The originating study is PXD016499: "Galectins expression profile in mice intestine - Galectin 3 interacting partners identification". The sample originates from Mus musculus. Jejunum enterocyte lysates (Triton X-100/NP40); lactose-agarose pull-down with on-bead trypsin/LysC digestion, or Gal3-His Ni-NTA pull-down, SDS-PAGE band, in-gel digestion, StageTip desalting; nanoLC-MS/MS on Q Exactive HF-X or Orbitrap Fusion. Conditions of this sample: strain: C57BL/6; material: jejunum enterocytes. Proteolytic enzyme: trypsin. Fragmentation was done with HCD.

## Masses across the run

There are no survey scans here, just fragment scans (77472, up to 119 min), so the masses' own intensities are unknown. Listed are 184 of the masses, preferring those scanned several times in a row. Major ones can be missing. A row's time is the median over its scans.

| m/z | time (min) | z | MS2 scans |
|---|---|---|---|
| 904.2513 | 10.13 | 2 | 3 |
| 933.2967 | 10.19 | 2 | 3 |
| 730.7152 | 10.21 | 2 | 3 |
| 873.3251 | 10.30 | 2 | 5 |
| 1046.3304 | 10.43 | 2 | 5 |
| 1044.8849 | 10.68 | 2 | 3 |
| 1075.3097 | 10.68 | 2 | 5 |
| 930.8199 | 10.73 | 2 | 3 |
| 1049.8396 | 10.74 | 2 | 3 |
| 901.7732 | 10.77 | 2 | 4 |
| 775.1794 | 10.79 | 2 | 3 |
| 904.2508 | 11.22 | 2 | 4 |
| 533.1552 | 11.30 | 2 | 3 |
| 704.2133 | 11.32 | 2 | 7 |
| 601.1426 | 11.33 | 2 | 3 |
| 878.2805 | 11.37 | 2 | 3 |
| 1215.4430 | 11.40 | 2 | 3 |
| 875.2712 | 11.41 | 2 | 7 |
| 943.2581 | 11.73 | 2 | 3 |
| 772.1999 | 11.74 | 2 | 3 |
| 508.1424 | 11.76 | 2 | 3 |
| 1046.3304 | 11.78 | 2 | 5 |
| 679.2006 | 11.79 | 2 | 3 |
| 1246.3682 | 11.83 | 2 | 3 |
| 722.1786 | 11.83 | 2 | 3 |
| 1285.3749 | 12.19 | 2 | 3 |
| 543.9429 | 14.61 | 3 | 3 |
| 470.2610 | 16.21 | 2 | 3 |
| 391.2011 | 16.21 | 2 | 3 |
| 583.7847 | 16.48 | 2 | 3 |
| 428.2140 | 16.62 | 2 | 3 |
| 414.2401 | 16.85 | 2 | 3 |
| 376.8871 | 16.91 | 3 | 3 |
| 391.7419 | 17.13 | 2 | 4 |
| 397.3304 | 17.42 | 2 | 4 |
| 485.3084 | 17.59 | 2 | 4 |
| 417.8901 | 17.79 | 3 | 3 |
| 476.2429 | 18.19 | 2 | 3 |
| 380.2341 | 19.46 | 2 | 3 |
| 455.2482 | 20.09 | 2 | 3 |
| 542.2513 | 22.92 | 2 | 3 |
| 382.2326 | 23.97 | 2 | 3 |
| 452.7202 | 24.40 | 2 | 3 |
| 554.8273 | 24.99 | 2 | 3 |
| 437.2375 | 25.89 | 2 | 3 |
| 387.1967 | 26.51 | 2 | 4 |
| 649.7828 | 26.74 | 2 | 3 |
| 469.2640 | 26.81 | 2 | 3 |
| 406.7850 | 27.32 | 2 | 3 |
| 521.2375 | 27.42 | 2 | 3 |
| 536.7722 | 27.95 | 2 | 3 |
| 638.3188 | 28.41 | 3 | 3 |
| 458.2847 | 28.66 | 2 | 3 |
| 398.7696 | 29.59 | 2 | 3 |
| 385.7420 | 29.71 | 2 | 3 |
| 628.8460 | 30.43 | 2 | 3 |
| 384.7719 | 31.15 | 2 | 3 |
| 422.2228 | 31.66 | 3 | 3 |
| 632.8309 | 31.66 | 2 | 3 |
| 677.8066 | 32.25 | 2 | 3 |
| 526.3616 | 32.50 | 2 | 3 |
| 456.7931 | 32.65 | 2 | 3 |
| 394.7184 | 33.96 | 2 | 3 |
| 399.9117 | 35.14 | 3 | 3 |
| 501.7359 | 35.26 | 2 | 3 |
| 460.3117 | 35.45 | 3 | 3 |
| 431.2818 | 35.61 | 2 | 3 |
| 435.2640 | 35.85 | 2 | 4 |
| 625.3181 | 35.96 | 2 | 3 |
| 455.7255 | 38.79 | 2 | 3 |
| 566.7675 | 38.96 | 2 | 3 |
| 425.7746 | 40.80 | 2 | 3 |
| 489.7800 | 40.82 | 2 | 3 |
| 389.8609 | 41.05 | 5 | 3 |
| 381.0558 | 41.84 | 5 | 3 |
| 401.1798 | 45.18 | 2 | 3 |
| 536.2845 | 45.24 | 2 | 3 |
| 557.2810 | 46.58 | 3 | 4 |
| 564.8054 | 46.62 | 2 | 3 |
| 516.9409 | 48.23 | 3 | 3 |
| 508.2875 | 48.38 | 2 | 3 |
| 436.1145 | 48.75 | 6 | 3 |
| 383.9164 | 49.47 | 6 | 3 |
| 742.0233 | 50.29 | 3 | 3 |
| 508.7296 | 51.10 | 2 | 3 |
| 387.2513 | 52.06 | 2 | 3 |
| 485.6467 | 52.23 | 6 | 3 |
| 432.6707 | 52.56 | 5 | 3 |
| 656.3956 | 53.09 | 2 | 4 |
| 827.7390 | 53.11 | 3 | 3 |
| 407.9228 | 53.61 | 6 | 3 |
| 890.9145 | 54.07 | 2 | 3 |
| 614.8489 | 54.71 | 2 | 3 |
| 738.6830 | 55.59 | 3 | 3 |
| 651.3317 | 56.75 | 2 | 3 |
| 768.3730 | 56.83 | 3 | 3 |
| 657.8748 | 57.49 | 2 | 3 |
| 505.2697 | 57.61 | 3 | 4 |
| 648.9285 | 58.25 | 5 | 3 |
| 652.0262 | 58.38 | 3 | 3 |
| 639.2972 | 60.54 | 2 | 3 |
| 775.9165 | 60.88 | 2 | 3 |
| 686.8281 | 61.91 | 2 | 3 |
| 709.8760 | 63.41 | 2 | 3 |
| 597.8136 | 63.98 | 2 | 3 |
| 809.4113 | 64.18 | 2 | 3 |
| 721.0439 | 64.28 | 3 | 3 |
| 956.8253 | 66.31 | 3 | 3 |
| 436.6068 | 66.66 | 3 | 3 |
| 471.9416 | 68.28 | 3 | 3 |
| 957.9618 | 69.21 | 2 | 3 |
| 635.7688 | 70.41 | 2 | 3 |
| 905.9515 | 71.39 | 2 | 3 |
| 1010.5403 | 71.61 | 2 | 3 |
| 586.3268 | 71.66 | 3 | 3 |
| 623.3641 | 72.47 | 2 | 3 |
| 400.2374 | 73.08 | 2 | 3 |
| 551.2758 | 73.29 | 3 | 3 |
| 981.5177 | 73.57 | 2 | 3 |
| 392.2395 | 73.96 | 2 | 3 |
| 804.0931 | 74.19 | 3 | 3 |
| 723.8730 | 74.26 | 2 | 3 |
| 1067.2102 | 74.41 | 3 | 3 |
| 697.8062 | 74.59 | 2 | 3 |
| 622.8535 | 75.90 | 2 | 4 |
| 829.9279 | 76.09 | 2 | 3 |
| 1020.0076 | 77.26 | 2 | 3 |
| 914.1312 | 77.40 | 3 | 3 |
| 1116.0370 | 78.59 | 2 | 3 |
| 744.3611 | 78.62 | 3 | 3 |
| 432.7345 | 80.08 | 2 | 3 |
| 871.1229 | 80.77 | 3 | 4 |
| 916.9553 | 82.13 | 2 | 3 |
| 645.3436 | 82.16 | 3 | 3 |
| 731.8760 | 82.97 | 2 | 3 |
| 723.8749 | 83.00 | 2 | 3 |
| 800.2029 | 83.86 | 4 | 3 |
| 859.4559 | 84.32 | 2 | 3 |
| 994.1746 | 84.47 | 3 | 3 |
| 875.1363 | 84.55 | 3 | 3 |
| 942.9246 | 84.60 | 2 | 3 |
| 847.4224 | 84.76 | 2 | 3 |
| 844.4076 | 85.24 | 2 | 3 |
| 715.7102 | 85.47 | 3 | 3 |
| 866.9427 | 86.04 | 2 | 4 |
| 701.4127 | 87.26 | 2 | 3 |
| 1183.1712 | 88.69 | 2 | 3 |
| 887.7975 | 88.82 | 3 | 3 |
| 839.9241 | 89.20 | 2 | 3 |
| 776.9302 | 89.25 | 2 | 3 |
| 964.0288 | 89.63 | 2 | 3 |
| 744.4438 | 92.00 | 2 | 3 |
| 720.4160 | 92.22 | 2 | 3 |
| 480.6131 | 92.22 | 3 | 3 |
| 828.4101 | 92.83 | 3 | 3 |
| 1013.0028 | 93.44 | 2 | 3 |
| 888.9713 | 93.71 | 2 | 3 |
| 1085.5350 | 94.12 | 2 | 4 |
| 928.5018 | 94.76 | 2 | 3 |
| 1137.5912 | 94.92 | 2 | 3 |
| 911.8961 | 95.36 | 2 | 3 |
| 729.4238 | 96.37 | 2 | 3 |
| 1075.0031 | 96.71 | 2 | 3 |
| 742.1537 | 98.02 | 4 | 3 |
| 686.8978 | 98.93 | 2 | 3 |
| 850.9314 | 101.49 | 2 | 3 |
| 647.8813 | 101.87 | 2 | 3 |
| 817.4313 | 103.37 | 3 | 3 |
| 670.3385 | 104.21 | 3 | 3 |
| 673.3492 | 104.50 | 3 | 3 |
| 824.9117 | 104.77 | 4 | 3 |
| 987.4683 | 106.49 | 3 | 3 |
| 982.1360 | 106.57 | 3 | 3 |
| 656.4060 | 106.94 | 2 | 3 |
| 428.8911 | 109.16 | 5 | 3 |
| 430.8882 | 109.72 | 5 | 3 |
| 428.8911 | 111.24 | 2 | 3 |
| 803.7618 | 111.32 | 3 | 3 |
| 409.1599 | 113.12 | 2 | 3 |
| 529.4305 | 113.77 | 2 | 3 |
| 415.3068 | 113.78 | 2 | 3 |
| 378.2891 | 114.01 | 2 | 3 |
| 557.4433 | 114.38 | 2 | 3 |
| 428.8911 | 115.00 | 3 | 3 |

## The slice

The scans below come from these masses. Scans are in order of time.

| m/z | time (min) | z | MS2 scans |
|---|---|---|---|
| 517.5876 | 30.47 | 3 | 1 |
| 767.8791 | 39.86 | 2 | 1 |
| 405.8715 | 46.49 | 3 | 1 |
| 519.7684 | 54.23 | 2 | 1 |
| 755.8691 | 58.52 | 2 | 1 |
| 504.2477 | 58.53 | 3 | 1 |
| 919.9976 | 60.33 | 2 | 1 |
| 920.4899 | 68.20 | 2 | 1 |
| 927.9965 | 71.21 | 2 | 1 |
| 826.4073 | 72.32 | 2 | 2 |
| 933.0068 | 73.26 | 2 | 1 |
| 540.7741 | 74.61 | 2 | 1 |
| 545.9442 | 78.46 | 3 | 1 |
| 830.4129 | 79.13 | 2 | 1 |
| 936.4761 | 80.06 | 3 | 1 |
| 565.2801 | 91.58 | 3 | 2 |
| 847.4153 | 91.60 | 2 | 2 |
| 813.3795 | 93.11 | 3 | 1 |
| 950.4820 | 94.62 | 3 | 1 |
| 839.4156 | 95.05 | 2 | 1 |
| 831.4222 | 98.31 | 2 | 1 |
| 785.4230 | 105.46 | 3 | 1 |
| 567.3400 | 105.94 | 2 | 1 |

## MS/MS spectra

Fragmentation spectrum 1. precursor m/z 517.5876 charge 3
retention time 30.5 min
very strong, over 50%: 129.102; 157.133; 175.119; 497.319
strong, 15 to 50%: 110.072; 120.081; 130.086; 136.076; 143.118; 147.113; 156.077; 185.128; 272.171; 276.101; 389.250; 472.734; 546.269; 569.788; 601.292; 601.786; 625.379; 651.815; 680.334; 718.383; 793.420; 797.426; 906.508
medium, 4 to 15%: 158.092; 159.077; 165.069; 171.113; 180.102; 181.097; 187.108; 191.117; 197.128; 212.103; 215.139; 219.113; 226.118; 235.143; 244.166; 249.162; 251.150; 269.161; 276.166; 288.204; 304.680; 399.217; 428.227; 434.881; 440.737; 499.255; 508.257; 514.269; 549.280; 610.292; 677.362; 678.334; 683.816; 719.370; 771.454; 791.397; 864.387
Best hit: ALM(ox)QFM(ox)GDQPKPR (prob. 99%)
Explained peaks: imm. F at 120.081, a2 at 157.133, y1-NH3 at 158.092, y1 at 175.119, b2 at 185.128, y4^2 at 249.162, y2 at 272.171, y5-NH3^2 at 304.680, y7^2 at 399.217, y8-CH4SO^2 at 440.737, y8^2 at 472.734, y4 at 497.319, y9-CH4SO^2 at 514.269, y9^2 at 546.269, y10-H2O^2 at 601.292, y10-NH3^2 at 601.786, y10^2 at 610.292, y5 at 625.379, y11-CH4SO^2 at 651.815, y11^2 at 683.816, y7 at 797.426

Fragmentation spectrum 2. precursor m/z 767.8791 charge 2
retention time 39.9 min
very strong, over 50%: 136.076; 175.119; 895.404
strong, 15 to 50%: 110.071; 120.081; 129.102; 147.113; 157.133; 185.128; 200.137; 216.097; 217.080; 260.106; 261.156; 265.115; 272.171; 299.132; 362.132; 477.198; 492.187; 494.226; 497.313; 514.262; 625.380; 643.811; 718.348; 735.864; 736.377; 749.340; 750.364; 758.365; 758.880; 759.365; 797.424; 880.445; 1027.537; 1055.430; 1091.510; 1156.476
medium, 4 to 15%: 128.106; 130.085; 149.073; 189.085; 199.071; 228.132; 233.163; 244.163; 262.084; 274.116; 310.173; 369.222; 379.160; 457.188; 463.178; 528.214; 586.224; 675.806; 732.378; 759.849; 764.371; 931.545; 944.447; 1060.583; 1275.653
Compared with scan 1, this peptide measures about 16.00 Da lighter. The peaks in common include that scan's b2, y1, y2, y4, y5 and y7. Shifted by that mass, divided by the ion's charge: scan 1's y11^2 to 675.806.
Best hit: ALMQFM(ox)GDQPKPR (prob. 99%)
Explained peaks: imm. F at 120.081, a2 at 157.133, y1 at 175.119, b2 at 185.128, y2 at 272.171, y4 at 497.313, y5 at 625.380, y11^2 at 675.806, precursor-H2O^2 at 758.880, precursor-NH3^2 at 759.365, y7 at 797.424, y8 at 944.447, y9 at 1091.510

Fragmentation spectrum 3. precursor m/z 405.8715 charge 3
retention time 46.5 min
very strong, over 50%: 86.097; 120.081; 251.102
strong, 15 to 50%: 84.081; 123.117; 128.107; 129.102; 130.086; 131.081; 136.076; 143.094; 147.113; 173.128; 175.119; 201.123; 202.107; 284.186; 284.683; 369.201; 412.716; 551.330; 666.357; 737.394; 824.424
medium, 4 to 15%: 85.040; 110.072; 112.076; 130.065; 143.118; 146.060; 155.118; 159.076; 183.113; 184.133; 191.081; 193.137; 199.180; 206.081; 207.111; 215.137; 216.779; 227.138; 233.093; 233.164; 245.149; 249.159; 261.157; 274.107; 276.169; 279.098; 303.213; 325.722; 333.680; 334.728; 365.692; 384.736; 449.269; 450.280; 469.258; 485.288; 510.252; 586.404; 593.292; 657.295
Best hit: DYLSADTFKR (prob. 99%)
Explained peaks: imm. K-NH3 at 84.081, imm. L/I at 86.097, imm. F at 120.081, internal-SA-CO at 131.081, imm. Y at 136.076, internal-SA at 159.076, internal-LS-CO at 173.128, y1 at 175.119, internal-LS-H2O at 183.113, internal-LS at 201.123, a2 at 251.102, y4^2 at 276.169, b2 at 279.098, y2 at 303.213, y5^2 at 333.680, y6^2 at 369.201, y7^2 at 412.716, y3 at 450.280, y8^2 at 469.258, y4 at 551.330, y5 at 666.357, y6 at 737.394, y7 at 824.424

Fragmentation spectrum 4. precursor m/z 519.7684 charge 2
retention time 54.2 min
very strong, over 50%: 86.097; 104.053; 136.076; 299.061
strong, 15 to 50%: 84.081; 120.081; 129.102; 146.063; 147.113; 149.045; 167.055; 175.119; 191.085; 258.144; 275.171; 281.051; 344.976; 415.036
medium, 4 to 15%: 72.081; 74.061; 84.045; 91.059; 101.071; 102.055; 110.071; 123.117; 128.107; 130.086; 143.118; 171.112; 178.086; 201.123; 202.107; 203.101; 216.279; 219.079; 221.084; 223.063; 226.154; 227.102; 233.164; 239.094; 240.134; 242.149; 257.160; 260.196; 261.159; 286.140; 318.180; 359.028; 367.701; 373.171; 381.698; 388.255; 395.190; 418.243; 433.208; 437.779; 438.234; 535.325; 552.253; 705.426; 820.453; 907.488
Best hit: MSDGLFLQK (prob. 99%)
Explained peaks: imm. Q-NH3 at 84.045, imm. K-NH3 at 84.081, imm. L/I at 86.097, imm. Q at 101.071, imm. M at 104.053, imm. F at 120.081, y1-H2O at 129.102, y1-NH3 at 130.086, y1 at 147.113, a2 at 191.085, b2 at 219.079, y2-H2O at 257.160, y2-NH3 at 258.144, y2 at 275.171, internal-DGL at 286.140, internal-GLF at 318.180, internal-SDGL at 373.171, y3 at 388.255, internal-DGLF at 433.208, y4 at 535.325, y6 at 705.426, y7 at 820.453, y8 at 907.488

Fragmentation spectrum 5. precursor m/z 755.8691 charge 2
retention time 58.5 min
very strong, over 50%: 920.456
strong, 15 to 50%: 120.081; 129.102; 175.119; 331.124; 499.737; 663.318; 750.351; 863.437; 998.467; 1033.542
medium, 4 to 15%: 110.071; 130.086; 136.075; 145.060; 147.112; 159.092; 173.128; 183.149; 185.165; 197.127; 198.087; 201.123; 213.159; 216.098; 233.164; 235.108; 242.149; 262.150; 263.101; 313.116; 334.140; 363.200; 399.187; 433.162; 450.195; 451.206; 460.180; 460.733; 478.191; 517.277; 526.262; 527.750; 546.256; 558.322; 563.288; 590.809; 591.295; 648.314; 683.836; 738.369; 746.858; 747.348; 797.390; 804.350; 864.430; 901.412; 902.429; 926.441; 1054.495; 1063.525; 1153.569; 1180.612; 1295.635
Best hit: GSADFLGLSHYTSR (prob. 99%)
Explained peaks: imm. H at 110.071, imm. F at 120.081, imm. Y at 136.075, b2 at 145.060, internal-LS-CO at 173.128, y1 at 175.119, b3-H2O at 198.087, internal-LS at 201.123, b3 at 216.098, internal-DF-CO at 235.108, y2 at 262.150, internal-DF at 263.101, b4-H2O at 313.116, b4 at 331.124, internal-ADF at 334.140, y3 at 363.200, a5 at 450.195, b5-H2O at 460.180, y8^2 at 460.733, b5 at 478.191, y9^2 at 517.277, y4 at 526.262, y10^2 at 590.809, y11^2 at 648.314, y5 at 663.318, y12^2 at 683.836, precursor-H2O^2 at 746.858, precursor-NH3^2 at 747.348, y6 at 750.351, y7 at 863.437, y8 at 920.456, y9 at 1033.542, y10 at 1180.612, y11 at 1295.635

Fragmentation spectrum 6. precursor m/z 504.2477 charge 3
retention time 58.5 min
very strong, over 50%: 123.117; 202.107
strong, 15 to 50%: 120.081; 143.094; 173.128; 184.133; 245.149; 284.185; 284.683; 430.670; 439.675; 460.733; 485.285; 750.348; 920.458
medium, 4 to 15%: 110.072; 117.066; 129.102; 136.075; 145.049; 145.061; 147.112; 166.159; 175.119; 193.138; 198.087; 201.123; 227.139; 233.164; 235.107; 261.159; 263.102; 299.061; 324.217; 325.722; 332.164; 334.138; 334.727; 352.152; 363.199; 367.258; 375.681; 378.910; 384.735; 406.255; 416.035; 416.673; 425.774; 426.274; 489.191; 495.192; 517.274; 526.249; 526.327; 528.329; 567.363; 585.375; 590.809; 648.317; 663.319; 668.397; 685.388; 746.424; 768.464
The same neutral mass as scan 5, at another charge and at about the same time. Shared peaks include that scan's y3, y5, y6, y8, y8^2, y9^2, y10^2 and y11^2.
Best hit: GSADFLGLSHYTSR (prob. 99%)
Explained peaks: imm. H at 110.072, a2 at 117.066, imm. F at 120.081, imm. Y at 136.075, b2 at 145.061, y1 at 175.119, b3-H2O at 198.087, y5^2 at 332.164, internal-ADF at 334.138, internal-YTS at 352.152, y3 at 363.199, y6^2 at 375.681, y8^2 at 460.733, y9^2 at 517.274, y10^2 at 590.809, y11^2 at 648.317, y5 at 663.319, y6 at 750.348, y8 at 920.458

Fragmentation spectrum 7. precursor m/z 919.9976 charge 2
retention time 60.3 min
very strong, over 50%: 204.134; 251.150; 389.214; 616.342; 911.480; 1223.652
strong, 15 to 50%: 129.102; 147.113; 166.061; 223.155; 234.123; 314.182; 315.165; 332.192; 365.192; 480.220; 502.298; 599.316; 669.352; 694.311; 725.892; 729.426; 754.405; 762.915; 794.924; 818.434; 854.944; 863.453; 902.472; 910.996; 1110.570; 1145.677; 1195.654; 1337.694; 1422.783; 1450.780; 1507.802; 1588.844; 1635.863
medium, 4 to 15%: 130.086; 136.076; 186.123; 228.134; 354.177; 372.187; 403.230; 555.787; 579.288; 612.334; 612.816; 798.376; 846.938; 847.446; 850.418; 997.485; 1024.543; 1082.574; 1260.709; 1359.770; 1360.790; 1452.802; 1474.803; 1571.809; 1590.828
Best hit: IHNDVDRFLINLGQGK (prob. 99%)
Explained peaks: y1-H2O at 129.102, y1-NH3 at 130.086, y1 at 147.113, y2-H2O at 186.123, y2 at 204.134, a2 at 223.155, internal-IN at 228.134, b2 at 251.150, y3-H2O at 314.182, y3-NH3 at 315.165, y3 at 332.192, b3 at 365.192, y4-NH3 at 372.187, y4 at 389.214, b4 at 480.220, y5 at 502.298, b9^2 at 555.787, b5 at 579.288, y6-NH3 at 599.316, b10^2 at 612.334, y6 at 616.342, b11^2 at 669.352, b6 at 694.311, b12^2 at 725.892, y7 at 729.426, b13^2 at 754.405, y14^2 at 794.924, b14^2 at 818.434, b15^2 at 846.938, b15^2 isotope at 847.446, b7 at 850.418, y15-NH3^2 at 854.944, y15^2 at 863.453, precursor-H2O^2 at 910.996, precursor-NH3^2 at 911.480, b8 at 997.485, a9 at 1082.574, b9 at 1110.570, y10 at 1145.677, a10 at 1195.654, b10 at 1223.652, y11 at 1260.709, b11 at 1337.694, y12 at 1359.770, a12 at 1422.783, b12 at 1450.780, y13 at 1474.803, b13 at 1507.802, y14-NH3 at 1571.809, y14 at 1588.844, b14 at 1635.863

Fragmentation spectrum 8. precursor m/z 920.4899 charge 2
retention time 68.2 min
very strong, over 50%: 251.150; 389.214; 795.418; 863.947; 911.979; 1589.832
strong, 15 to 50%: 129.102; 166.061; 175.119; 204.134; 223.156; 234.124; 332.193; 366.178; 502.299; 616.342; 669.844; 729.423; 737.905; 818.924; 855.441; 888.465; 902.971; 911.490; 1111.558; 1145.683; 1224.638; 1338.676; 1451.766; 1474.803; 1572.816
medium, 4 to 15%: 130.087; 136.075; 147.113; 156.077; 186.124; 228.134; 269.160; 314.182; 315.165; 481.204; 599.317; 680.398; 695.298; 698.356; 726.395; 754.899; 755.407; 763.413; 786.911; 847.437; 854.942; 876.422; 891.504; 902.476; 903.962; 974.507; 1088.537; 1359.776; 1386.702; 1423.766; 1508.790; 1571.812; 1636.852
Compared with scan 7, the neutral mass is about 0.98 Da heavier. Shared peaks include scan 7's y3, y4, y5, y6, y7, y10, y12 and y13. Moved by the same mass: scan 7's b3 to 366.178, b4 to 481.204, b6 to 695.298, b9 to 1111.558, b10 to 1224.638.
Best hit: IHN(deam)DVDRFLINLGQGK (prob. 99%)
Explained peaks: y1-H2O at 129.102, y1-NH3 at 130.087, y1 at 147.113, y2-H2O at 186.124, y2 at 204.134, a2 at 223.156, internal-IN at 228.134, b2 at 251.150, y3-H2O at 314.182, y3-NH3 at 315.165, y3 at 332.193, b3 at 366.178, y4 at 389.214, b4 at 481.204, y5 at 502.299, y6-NH3 at 599.317, y6 at 616.342, b11^2 at 669.844, y12^2 at 680.398, b6 at 695.298, y7 at 729.423, y13^2 at 737.905, b13^2 at 754.899, b13^2 isotope at 755.407, y14-NH3^2 at 786.911, y14^2 at 795.418, b14^2 at 818.924, b15^2 at 847.437, y15-H2O^2 at 854.942, y15-NH3^2 at 855.441, y15^2 at 863.947, precursor-H2O^2 at 911.490, precursor-NH3^2 at 911.979, b9 at 1111.558, y10 at 1145.683, b10 at 1224.638, b11 at 1338.676, y12 at 1359.776, a12 at 1423.766, b12 at 1451.766, y13 at 1474.803, b13 at 1508.790, y14-H2O at 1571.812, y14-NH3 at 1572.816, y14 at 1589.832, b14 at 1636.852

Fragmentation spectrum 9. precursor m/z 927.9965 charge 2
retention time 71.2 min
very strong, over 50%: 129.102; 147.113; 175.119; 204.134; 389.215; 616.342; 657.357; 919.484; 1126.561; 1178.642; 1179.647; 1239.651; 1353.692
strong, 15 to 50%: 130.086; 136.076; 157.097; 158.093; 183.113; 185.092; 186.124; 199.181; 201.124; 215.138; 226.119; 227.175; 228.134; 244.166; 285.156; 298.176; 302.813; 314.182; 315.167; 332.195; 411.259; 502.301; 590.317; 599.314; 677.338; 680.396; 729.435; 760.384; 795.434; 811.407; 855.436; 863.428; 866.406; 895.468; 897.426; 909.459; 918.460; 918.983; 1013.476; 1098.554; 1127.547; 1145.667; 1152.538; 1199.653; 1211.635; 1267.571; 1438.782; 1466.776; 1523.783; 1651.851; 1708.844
Against scan 7, this peptide measures about 16.00 Da heavier. Shared peaks include scan 7's y1, y2, y3, y4, y5, y6, y7 and y10. Moved by the same mass: that scan's b7 to 866.406, b8 to 1013.476, b9 to 1126.561, b10 to 1239.651, b11 to 1353.692.
Best hit: IH(ox)NDVDRFLINLGQGK (prob. 70%); alternatively other (prob. 30%)
Explained peaks: y1-H2O at 129.102, y1-NH3 at 130.086, y1 at 147.113, y2-H2O at 186.124, internal-LI-CO at 199.181, y2 at 204.134, internal-LI at 227.175, internal-IN at 228.134, internal-NLG at 285.156, y3-H2O at 314.182, y3-NH3 at 315.167, y3 at 332.195, y4 at 389.215, y5 at 502.301, y6-NH3 at 599.314, y6 at 616.342, b11^2 at 677.338, y12^2 at 680.396, y7 at 729.435, b7 at 866.406, precursor-H2O^2 at 918.983, precursor-NH3^2 at 919.484, b8 at 1013.476, b9 at 1126.561, y10 at 1145.667, b10 at 1239.651, b11 at 1353.692, a12 at 1438.782, b12 at 1466.776, b13 at 1523.783, b14 at 1651.851, b15 at 1708.844

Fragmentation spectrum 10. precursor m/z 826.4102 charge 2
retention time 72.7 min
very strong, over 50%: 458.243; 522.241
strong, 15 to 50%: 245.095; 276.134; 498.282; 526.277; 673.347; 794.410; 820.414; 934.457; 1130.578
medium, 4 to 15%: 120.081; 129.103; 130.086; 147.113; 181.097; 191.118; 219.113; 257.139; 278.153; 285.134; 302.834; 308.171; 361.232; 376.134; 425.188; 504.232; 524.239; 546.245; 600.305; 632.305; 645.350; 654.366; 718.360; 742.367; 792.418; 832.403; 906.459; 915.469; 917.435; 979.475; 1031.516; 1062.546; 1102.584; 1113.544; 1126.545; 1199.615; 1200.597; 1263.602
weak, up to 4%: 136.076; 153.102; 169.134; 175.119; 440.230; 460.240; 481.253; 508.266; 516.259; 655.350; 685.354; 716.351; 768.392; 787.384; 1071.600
Best hit: FAGLHFFNPVPM(ox)MK (prob. 90%); alternatively FAGLHFFNPVPMM(ox)K (prob. 10%)
Localization is not certain.
Explained peaks, taking the likeliest candidate: imm. F at 120.081, y1-H2O at 129.103, y1-NH3 at 130.086, y1 at 147.113, a2 at 191.118, b2 at 219.113, internal-PM(ox) at 245.095, internal-HF-CO at 257.139, b3 at 276.134, y2 at 278.153, internal-HF at 285.134, internal-GLH at 308.171, internal-PM(ox)M at 376.134, y3 at 425.188, y4-CH4SO at 458.243, a5 at 498.282, y4-H2O at 504.232, b5-H2O at 508.266, b9^2 at 516.259, y4 at 522.241, b5 at 526.277, internal-HFFN at 546.245, y10-CH4SO^2 at 600.305, y10^2 at 632.305, a6 at 645.350, y6-CH4SO at 654.366, b6 at 673.347, y6 at 718.360, a7 at 792.418, precursor-CH4SO^2 at 794.410, b7 at 820.414, y7 at 832.403, a8 at 906.459, b8-NH3 at 917.435, b8 at 934.457, y8 at 979.475, b9 at 1031.516, y9-CH4SO at 1062.546, a10 at 1102.584, b10-NH3 at 1113.544, y9 at 1126.545, b10 at 1130.578, y10 at 1263.602

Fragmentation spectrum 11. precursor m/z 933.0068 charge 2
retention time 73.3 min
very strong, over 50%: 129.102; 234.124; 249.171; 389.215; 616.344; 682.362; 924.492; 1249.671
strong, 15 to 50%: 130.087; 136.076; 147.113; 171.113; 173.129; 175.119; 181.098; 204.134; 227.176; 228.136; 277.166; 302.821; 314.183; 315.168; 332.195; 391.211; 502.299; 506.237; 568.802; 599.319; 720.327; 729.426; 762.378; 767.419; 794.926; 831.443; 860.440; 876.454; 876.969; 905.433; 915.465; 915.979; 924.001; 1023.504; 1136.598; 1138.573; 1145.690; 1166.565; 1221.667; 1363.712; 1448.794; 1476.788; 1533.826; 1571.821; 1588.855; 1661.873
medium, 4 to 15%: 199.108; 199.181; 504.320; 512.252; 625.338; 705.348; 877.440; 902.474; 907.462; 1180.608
Compared with scan 7, the neutral mass is about 26.02 Da heavier. The peaks in common include that scan's y3, y4, y5, y6, y7, y10, y14 and y14^2. Shifted by that mass: scan 7's b2 to 277.166, b3 to 391.211, b4 to 506.237, b6 to 720.327, b8 to 1023.504.
Best hit: (+26)-IHNDVDRFLINLGQGK (prob. 75%); alternatively other (prob. 25%)
Explained peaks: y1-H2O at 129.102, y1-NH3 at 130.087, y1 at 147.113, internal-LG at 171.113, internal-LI-CO at 199.181, y2 at 204.134, internal-LI at 227.176, internal-IN at 228.136, a2 at 249.171, b2 at 277.166, y3-H2O at 314.183, y3-NH3 at 315.168, y3 at 332.195, y4 at 389.215, b3 at 391.211, y5 at 502.299, b4 at 506.237, b8^2 at 512.252, b9^2 at 568.802, y6-NH3 at 599.319, y6 at 616.344, b10^2 at 625.338, b11^2 at 682.362, b6 at 720.327, y7 at 729.426, b13^2 at 767.419, y14^2 at 794.926, b14^2 at 831.443, precursor-H2O^2 at 924.001, precursor-NH3^2 at 924.492, b8 at 1023.504, b9 at 1136.598, y10 at 1145.690, b10 at 1249.671, b11 at 1363.712, b12 at 1476.788, b13 at 1533.826, y14-NH3 at 1571.821, y14 at 1588.855, b14 at 1661.873

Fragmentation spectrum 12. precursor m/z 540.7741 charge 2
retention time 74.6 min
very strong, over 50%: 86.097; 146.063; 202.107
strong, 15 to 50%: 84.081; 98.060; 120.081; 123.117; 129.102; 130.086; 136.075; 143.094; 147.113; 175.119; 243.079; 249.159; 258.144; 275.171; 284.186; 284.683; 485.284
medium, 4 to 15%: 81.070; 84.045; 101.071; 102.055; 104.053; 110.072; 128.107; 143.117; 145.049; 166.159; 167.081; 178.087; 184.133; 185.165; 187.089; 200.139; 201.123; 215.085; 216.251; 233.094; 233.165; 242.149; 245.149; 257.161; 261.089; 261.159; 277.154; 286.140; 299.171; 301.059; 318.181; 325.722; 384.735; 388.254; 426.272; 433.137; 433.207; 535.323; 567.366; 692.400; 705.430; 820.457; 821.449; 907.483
Relative to scan 4, this peptide measures about 42.01 Da heavier. Recurring here: that scan's y1, y2, y3, y4, y6, y7 and y8. Moved by the same mass: that scan's b2 to 261.089.
Best hit: (+26)-M(ox)SDGLFLQK (prob. 90%)
Explained peaks: imm. Q-NH3 at 84.045, imm. K-NH3 at 84.081, imm. L/I at 86.097, imm. Q at 101.071, imm. M at 104.053, imm. F at 120.081, y1-H2O at 129.102, y1-NH3 at 130.086, a1 at 146.063, y1 at 147.113, a2 at 233.094, internal-LF-CO at 233.165, internal-LQ at 242.149, b2-H2O at 243.079, y2-H2O at 257.161, y2-NH3 at 258.144, b2 at 261.089, internal-LF at 261.159, y2 at 275.171, internal-DGL at 286.140, internal-GLF at 318.181, y3 at 388.254, b4 at 433.137, internal-DGLF at 433.207, y4 at 535.323, y6 at 705.430, y7 at 820.457, y8 at 907.483

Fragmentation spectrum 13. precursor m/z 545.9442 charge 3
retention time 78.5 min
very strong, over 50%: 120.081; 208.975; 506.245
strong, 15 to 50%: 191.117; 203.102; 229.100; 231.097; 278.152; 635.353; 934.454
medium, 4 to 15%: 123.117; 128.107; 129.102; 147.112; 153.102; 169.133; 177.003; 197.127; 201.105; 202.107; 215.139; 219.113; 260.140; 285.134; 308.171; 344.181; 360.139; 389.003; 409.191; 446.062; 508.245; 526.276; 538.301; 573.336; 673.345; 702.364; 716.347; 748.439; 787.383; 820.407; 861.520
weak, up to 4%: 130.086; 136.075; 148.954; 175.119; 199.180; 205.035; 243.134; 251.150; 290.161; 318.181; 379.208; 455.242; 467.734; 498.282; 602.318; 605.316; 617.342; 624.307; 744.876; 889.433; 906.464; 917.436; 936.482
Compared with scan 10, the neutral mass is about 16.00 Da lighter. Shared peaks include that scan's b2, b5, b6, b7, b8, y1 and y2. Shifted by that mass, divided by the ion's charge: scan 10's y3 to 409.191, y4 to 506.245, y6 to 702.364, y10^2 to 624.307.
Best hit: FAGLHFFNPVPMMK (prob. 99%)
Explained peaks: imm. F at 120.081, y1-H2O at 129.102, y1-NH3 at 130.086, y1 at 147.112, a2 at 191.117, b2-H2O at 201.105, b2 at 219.113, y2-H2O at 260.140, y2 at 278.152, internal-GLH at 308.171, internal-PMM at 360.139, internal-AGLH at 379.208, y3 at 409.191, internal-GLHF at 455.242, b8^2 at 467.734, a5 at 498.282, y4 at 506.245, b5 at 526.276, y5 at 605.316, y10^2 at 624.307, b6 at 673.345, y6 at 702.364, y13^2 at 744.876, b7 at 820.407, a8 at 906.464, b8-NH3 at 917.436, b8 at 934.454

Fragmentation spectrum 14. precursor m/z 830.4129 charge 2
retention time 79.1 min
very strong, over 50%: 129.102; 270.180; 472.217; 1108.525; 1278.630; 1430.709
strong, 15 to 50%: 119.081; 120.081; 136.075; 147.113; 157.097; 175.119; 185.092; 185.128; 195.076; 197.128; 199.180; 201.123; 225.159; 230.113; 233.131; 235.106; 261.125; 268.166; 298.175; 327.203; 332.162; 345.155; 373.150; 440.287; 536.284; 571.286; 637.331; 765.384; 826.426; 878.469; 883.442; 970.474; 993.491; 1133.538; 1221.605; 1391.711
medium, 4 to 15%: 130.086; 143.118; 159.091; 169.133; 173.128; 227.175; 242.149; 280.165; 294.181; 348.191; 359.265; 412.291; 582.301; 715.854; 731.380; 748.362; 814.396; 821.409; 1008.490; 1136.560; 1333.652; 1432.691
Best hit: TQPSLYSGPFPFYR (prob. 99%)
Explained peaks: imm. F at 120.081, imm. Y at 136.075, y1 at 175.119, b2 at 230.113, internal-PSL-H2O at 280.165, internal-PSL at 298.175, y4 at 582.301, y12^2 at 715.854, precursor-H2O^2 at 821.409, y6 at 826.426, y7 at 883.442, y8 at 970.474, y9 at 1133.538, y11 at 1333.652, y12 at 1430.709

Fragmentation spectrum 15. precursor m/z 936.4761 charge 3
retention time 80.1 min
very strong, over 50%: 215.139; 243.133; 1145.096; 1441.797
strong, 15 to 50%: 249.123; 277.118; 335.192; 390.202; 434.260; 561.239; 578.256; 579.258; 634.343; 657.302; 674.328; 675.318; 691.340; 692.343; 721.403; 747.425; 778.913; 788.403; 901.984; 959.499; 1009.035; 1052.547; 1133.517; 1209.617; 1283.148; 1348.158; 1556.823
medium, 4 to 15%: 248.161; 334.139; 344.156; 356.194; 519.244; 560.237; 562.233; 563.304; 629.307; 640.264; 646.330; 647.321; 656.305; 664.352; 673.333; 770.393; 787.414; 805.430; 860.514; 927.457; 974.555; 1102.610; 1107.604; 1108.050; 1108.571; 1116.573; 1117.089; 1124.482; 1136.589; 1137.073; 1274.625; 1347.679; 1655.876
Best hit: IEFEGQSVDFVDPNKQNLIAEVSTK (prob. 99%)
Explained peaks: a2 at 215.139, b2 at 243.133, y2 at 248.161, internal-EF-CO at 249.123, internal-EF at 277.118, internal-FEG at 334.139, y3 at 335.192, internal-QNL at 356.194, b3 at 390.202, y4 at 434.260, b4 at 519.244, y5 at 563.304, y6 at 634.343, y13^2 at 721.403, y7 at 747.425, y14^2 at 778.913, y8 at 860.514, y16^2 at 901.984, y17^2 at 959.499, y9 at 974.555, y18^2 at 1009.035, y19^2 at 1052.547, y10 at 1102.610, y20^2 at 1116.573, y21-NH3^2 at 1136.589, y21^2 at 1145.096, y22^2 at 1209.617, y23-NH3^2 at 1274.625, y23^2 at 1283.148, y24^2 at 1347.679, y13 at 1441.797, y14 at 1556.823, y15 at 1655.876

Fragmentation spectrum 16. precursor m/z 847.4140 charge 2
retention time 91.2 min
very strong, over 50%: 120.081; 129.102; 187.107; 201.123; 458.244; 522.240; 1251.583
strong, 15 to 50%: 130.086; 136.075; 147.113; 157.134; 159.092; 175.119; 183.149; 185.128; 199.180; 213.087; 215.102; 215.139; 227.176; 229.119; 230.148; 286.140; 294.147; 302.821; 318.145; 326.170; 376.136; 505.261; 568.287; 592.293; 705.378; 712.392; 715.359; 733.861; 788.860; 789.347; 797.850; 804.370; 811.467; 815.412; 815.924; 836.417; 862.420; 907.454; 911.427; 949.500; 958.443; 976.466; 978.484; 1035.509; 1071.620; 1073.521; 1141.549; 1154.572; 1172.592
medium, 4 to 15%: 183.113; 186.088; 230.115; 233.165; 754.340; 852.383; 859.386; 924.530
Relative to scan 10, the neutral mass is about 42.01 Da heavier. The peaks in common include scan 10's y1 and y4. Moved by the same mass: scan 10's b3 to 318.145, b5 to 568.287, b6 to 715.359, b7 to 862.420, b8 to 976.466.
Best hit: (ac)-FAGLHFFNPVPMM(ox)K (prob. 65%); alternatively (ac)-FAGLHFFNPVPM(ox)MK (prob. 5%); alternatively other (prob. 30%)
Localization is not certain.
Explained peaks, taking the likeliest candidate: imm. F at 120.081, y1-H2O at 129.102, y1-NH3 at 130.086, y1 at 147.113, y2-CH4SO at 230.148, y2 at 294.147, b3 at 318.145, internal-PMM(ox) at 376.136, y4-CH4SO at 458.244, y4 at 522.240, b5 at 568.287, b6 at 715.359, precursor-CH4SO^2 at 815.412, b7 at 862.420, b8 at 976.466, b9 at 1073.521, b10-H2O at 1154.572, b10 at 1172.592

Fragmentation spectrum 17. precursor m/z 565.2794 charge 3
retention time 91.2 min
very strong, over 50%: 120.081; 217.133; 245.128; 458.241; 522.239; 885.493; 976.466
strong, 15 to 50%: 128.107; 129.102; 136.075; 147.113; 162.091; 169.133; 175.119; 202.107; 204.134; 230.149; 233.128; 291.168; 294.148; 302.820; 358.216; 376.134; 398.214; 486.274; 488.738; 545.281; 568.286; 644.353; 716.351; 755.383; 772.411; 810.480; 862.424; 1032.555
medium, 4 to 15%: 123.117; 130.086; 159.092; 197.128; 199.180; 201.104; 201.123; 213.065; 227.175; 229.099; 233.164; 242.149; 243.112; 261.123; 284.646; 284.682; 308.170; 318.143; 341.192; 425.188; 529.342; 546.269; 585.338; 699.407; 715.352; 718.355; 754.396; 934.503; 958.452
Relative to scan 10, this peptide measures about 42.01 Da heavier. Shared peaks include that scan's y1, y3, y4 and y6. Shifted by that mass: that scan's b2 to 261.123, b3 to 318.143, b5 to 568.286, b6 to 715.352, b7 to 862.424.
Best hit: (ac)-FAGLHFFNPVPMM(ox)K (prob. 75%); alternatively (ac)-FAGLHFFNPVPM(ox)MK (prob. 5%); alternatively other (prob. 20%)
Localization is not certain.
Explained peaks, taking the likeliest candidate: imm. F at 120.081, y1-H2O at 129.102, y1-NH3 at 130.086, y1 at 147.113, a1 at 162.091, y2-CH4SO at 230.149, a2 at 233.128, internal-AGL at 242.149, b2-H2O at 243.112, b2 at 261.123, b5^2 at 284.646, y2 at 294.148, internal-GLH at 308.170, b3 at 318.143, internal-PMM(ox) at 376.134, y3 at 425.188, y4-CH4SO at 458.241, b8^2 at 488.738, y4 at 522.239, b5 at 568.286, b6 at 715.352, y6 at 718.355, b7 at 862.424, b8-H2O at 958.452, b8 at 976.466

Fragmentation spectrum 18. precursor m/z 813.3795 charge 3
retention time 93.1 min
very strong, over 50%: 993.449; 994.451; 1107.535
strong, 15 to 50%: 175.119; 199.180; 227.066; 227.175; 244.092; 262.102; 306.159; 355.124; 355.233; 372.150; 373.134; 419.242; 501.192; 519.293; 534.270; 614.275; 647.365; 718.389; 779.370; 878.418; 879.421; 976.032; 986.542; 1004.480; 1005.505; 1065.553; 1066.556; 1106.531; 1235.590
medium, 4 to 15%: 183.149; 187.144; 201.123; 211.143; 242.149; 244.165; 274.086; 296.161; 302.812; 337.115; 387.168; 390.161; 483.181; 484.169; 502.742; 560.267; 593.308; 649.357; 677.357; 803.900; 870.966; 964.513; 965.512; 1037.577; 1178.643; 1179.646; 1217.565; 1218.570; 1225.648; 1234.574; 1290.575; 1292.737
Best hit: (ac)-AC(cam)LISLGYDIGNDPQGEAEFAR (prob. 35%); alternatively other (prob. 65%)
Explained peaks: y1 at 175.119, b2 at 274.086, b3 at 387.168, y9^2 at 502.742, y10^2 at 560.267, y5 at 593.308, y7 at 779.370, y9 at 1004.480, y12 at 1290.575

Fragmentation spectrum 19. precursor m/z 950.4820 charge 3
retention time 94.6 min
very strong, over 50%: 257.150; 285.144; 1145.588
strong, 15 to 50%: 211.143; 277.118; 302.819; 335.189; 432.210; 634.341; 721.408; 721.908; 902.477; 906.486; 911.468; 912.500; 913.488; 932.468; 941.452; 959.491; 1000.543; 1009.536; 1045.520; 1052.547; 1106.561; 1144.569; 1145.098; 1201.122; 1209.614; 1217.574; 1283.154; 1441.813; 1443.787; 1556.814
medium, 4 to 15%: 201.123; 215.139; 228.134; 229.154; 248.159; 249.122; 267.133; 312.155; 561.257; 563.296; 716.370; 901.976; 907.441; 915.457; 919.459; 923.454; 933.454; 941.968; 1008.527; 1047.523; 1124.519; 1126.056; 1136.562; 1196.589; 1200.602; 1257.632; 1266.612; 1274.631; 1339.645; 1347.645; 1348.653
Compared with scan 15, the neutral mass is about 42.02 Da heavier. Recurring here: scan 15's y13^2, y14, y16^2, y17^2, y19^2, y21^2, y22^2 and y23^2. Moved by the same mass: scan 15's b2 to 285.144, b3 to 432.210, b4 to 561.257.
Best hit: (ac)-IEFEGQSVDFVDPNKQNLIAEVSTK (prob. 80%); alternatively other (prob. 20%)
Explained peaks: internal-NL at 228.134, y2 at 248.159, internal-EF-CO at 249.122, a2 at 257.150, b2-H2O at 267.133, internal-EF at 277.118, b2 at 285.144, internal-VDP at 312.155, y3 at 335.189, b3 at 432.210, b4 at 561.257, y5 at 563.296, y6 at 634.341, y13^2 at 721.408, y13^2 isotope at 721.908, y16^2 at 901.976, y16^2 isotope at 902.477, y17^2 at 959.491, y19^2 at 1052.547, y21-NH3^2 at 1136.562, y21^2 at 1145.098, y22-H2O^2 at 1200.602, y22-NH3^2 at 1201.122, y22^2 at 1209.614, y23-NH3^2 at 1274.631, y23^2 at 1283.154, y24^2 at 1347.645, y13 at 1441.813, y14 at 1556.814

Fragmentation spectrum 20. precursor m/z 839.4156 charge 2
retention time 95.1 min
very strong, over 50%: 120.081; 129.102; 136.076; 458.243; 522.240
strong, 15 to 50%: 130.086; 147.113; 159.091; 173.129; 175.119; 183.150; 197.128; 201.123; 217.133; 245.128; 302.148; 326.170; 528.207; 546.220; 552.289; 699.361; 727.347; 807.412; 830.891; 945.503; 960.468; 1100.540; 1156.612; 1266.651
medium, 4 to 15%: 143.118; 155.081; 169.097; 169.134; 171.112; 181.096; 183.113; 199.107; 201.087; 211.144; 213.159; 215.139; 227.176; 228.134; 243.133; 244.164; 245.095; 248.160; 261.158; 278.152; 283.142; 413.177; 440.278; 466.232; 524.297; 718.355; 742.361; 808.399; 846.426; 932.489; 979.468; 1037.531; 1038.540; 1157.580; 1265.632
Against scan 10, this peptide measures about 26.01 Da heavier. Recurring here: scan 10's y1, y2, y4, y6 and y8. Moved by the same mass: scan 10's b2 to 245.128, b3 to 302.148, b5 to 552.289, b6 to 699.361, b7 to 846.426.
Best hit: (+26)-FAGLHFFNPVPM(ox)MK (prob. 80%); alternatively (+26)-FAGLHFFNPVP(ox)MMK (prob. 5%); alternatively other (prob. 15%)
Localization is not certain.
Explained peaks, taking the likeliest candidate: imm. F at 120.081, y1-H2O at 129.102, y1-NH3 at 130.086, y1 at 147.113, a2 at 217.133, b2 at 245.128, y2 at 278.152, b3 at 302.148, y4-CH4SO at 458.243, y4 at 522.240, a5 at 524.297, b5 at 552.289, b6 at 699.361, y6 at 718.355, precursor-CH4SO^2 at 807.412, precursor-NH3^2 at 830.891, b7 at 846.426, b8 at 960.468, y8 at 979.468

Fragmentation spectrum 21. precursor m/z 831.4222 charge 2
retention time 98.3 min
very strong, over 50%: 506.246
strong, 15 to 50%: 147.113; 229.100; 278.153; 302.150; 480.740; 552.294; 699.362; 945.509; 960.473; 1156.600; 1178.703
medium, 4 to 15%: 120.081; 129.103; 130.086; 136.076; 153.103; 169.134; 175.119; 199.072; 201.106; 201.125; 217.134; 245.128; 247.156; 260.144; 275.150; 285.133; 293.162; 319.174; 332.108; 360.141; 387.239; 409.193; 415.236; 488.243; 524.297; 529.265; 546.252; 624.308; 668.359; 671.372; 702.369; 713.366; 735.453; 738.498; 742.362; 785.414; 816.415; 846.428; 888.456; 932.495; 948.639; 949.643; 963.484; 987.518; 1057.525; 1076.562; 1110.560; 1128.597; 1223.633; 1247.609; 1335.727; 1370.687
Relative to scan 13, this peptide measures about 26.02 Da heavier. Shared peaks include that scan's y1, y2, y3, y4, y6 and y10^2. Moved by the same mass: that scan's b2 to 245.128, b5 to 552.294, b6 to 699.362, b7 to 846.428, b8 to 960.473.
Best hit: (+26)-FAGLHFFNPVPMMK (prob. 85%); alternatively other (prob. 15%)
Explained peaks: imm. F at 120.081, y1-H2O at 129.103, y1-NH3 at 130.086, y1 at 147.113, internal-PM-CO at 201.106, a2 at 217.134, internal-PM at 229.100, b2 at 245.128, y2-H2O at 260.144, y2 at 278.153, internal-HF at 285.133, b3 at 302.150, internal-PMM at 360.141, a4 at 387.239, y3 at 409.193, b4 at 415.236, b8^2 at 480.740, y4 at 506.246, a5 at 524.297, b9^2 at 529.265, b5 at 552.294, y10^2 at 624.308, a6 at 671.372, b6 at 699.362, y6 at 702.369, y7 at 816.415, b7 at 846.428, b8 at 960.473, y8 at 963.484, b9 at 1057.525, y9 at 1110.560, a10 at 1128.597, b10 at 1156.600, y10 at 1247.609

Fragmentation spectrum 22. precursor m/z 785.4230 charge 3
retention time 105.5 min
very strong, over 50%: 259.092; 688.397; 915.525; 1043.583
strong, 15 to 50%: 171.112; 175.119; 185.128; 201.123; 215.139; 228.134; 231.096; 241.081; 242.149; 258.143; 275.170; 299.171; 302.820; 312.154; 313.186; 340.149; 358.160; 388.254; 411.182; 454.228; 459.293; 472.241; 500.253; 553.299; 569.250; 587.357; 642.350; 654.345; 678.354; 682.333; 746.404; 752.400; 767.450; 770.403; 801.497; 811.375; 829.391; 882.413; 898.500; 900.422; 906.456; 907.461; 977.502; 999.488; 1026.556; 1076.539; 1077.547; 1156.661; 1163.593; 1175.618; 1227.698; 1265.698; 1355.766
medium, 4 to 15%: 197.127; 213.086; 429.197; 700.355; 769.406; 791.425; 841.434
Best hit: EEVAGTLEAVQAIQNITQALQK (prob. 99%)
Explained peaks: internal-VA at 171.112, internal-AI at 185.128, internal-TL-H2O at 197.127, internal-TL at 215.139, internal-VQ at 228.134, a2 at 231.096, b2-H2O at 241.081, internal-IQ at 242.149, y2-NH3 at 258.143, b2 at 259.092, y2 at 275.170, internal-AVQ at 299.171, internal-QAI at 313.186, b3-H2O at 340.149, b3 at 358.160, y3 at 388.254, b4-H2O at 411.182, b4 at 429.197, y4 at 459.293, b6-H2O at 569.250, y5 at 587.357, b7-H2O at 682.333, y6 at 688.397, b7 at 700.355, b8-H2O at 811.375, b8 at 829.391, b9-H2O at 882.413, y8-NH3 at 898.500, b9 at 900.422, y8 at 915.525, b10 at 999.488, y9-NH3 at 1026.556, y9 at 1043.583, y10 at 1156.661, y11 at 1227.698, y12 at 1355.766

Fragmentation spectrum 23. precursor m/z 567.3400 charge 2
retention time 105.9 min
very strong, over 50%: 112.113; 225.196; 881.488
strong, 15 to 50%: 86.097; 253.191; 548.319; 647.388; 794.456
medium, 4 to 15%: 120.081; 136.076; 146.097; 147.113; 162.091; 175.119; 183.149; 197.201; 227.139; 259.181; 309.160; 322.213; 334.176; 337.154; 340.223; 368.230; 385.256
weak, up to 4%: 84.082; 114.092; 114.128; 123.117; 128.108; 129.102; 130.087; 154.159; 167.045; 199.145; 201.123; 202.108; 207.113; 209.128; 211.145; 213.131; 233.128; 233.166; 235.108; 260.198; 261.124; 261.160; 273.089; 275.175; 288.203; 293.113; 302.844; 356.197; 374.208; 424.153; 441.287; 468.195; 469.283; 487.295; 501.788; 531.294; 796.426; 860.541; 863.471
Best hit: (+26)-ILSFVYPIR (prob. 80%); alternatively other (prob. 20%)
Explained peaks: imm. L/I at 86.097, a1 at 112.113, imm. F at 120.081, imm. Y at 136.076, y1 at 175.119, internal-PI-CO at 183.149, internal-LS at 201.123, internal-SF-CO at 207.113, internal-PI at 211.145, a2 at 225.196, internal-YP-CO at 233.128, internal-SF at 235.108, b2 at 253.191, internal-YP at 261.124, y2 at 288.203, b3-H2O at 322.213, internal-SFV at 334.176, b3 at 340.223, y3-NH3 at 368.230, internal-YPI at 374.208, y3 at 385.256, b4-H2O at 469.283, b4 at 487.295, y4-NH3 at 531.294, y4 at 548.319, y5 at 647.388, y6 at 794.456, y7-H2O at 863.471, y7 at 881.488

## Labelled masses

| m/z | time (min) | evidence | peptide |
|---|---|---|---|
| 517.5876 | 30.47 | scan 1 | ALM(ox)QFM(ox)GDQPKPR |
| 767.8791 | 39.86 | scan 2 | ALMQFM(ox)GDQPKPR |
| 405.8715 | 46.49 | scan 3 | DYLSADTFKR |
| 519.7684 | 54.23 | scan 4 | MSDGLFLQK |
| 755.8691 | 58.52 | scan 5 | GSADFLGLSHYTSR |
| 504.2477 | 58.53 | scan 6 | GSADFLGLSHYTSR |
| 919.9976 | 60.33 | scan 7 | IHNDVDRFLINLGQGK |
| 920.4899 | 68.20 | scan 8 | IHN(deam)DVDRFLINLGQGK |
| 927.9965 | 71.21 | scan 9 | IH(ox)NDVDRFLINLGQGK (uncertain) |
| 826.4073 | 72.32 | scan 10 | FAGLHFFNPVPM(ox)MK (site uncertain) |
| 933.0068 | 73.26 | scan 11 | (+26)-IHNDVDRFLINLGQGK (uncertain) |
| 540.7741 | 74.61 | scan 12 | (+26)-M(ox)SDGLFLQK |
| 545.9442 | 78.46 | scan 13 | FAGLHFFNPVPMMK |
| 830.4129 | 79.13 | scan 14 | TQPSLYSGPFPFYR |
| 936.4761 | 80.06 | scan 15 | IEFEGQSVDFVDPNKQNLIAEVSTK |
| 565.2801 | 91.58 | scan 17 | (ac)-FAGLHFFNPVPMM(ox)K (uncertain) |
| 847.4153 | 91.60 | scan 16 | (ac)-FAGLHFFNPVPMM(ox)K (uncertain) |
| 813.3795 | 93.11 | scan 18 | (ac)-AC(cam)LISLGYDIGNDPQGEAEFAR (only a guess) |
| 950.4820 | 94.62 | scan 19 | (ac)-IEFEGQSVDFVDPNKQNLIAEVSTK (uncertain) |
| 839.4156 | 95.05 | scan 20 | (+26)-FAGLHFFNPVPM(ox)MK (site uncertain) |
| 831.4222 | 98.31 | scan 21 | (+26)-FAGLHFFNPVPMMK |
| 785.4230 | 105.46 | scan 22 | EEVAGTLEAVQAIQNITQALQK |
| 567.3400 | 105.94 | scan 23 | (+26)-ILSFVYPIR (uncertain) |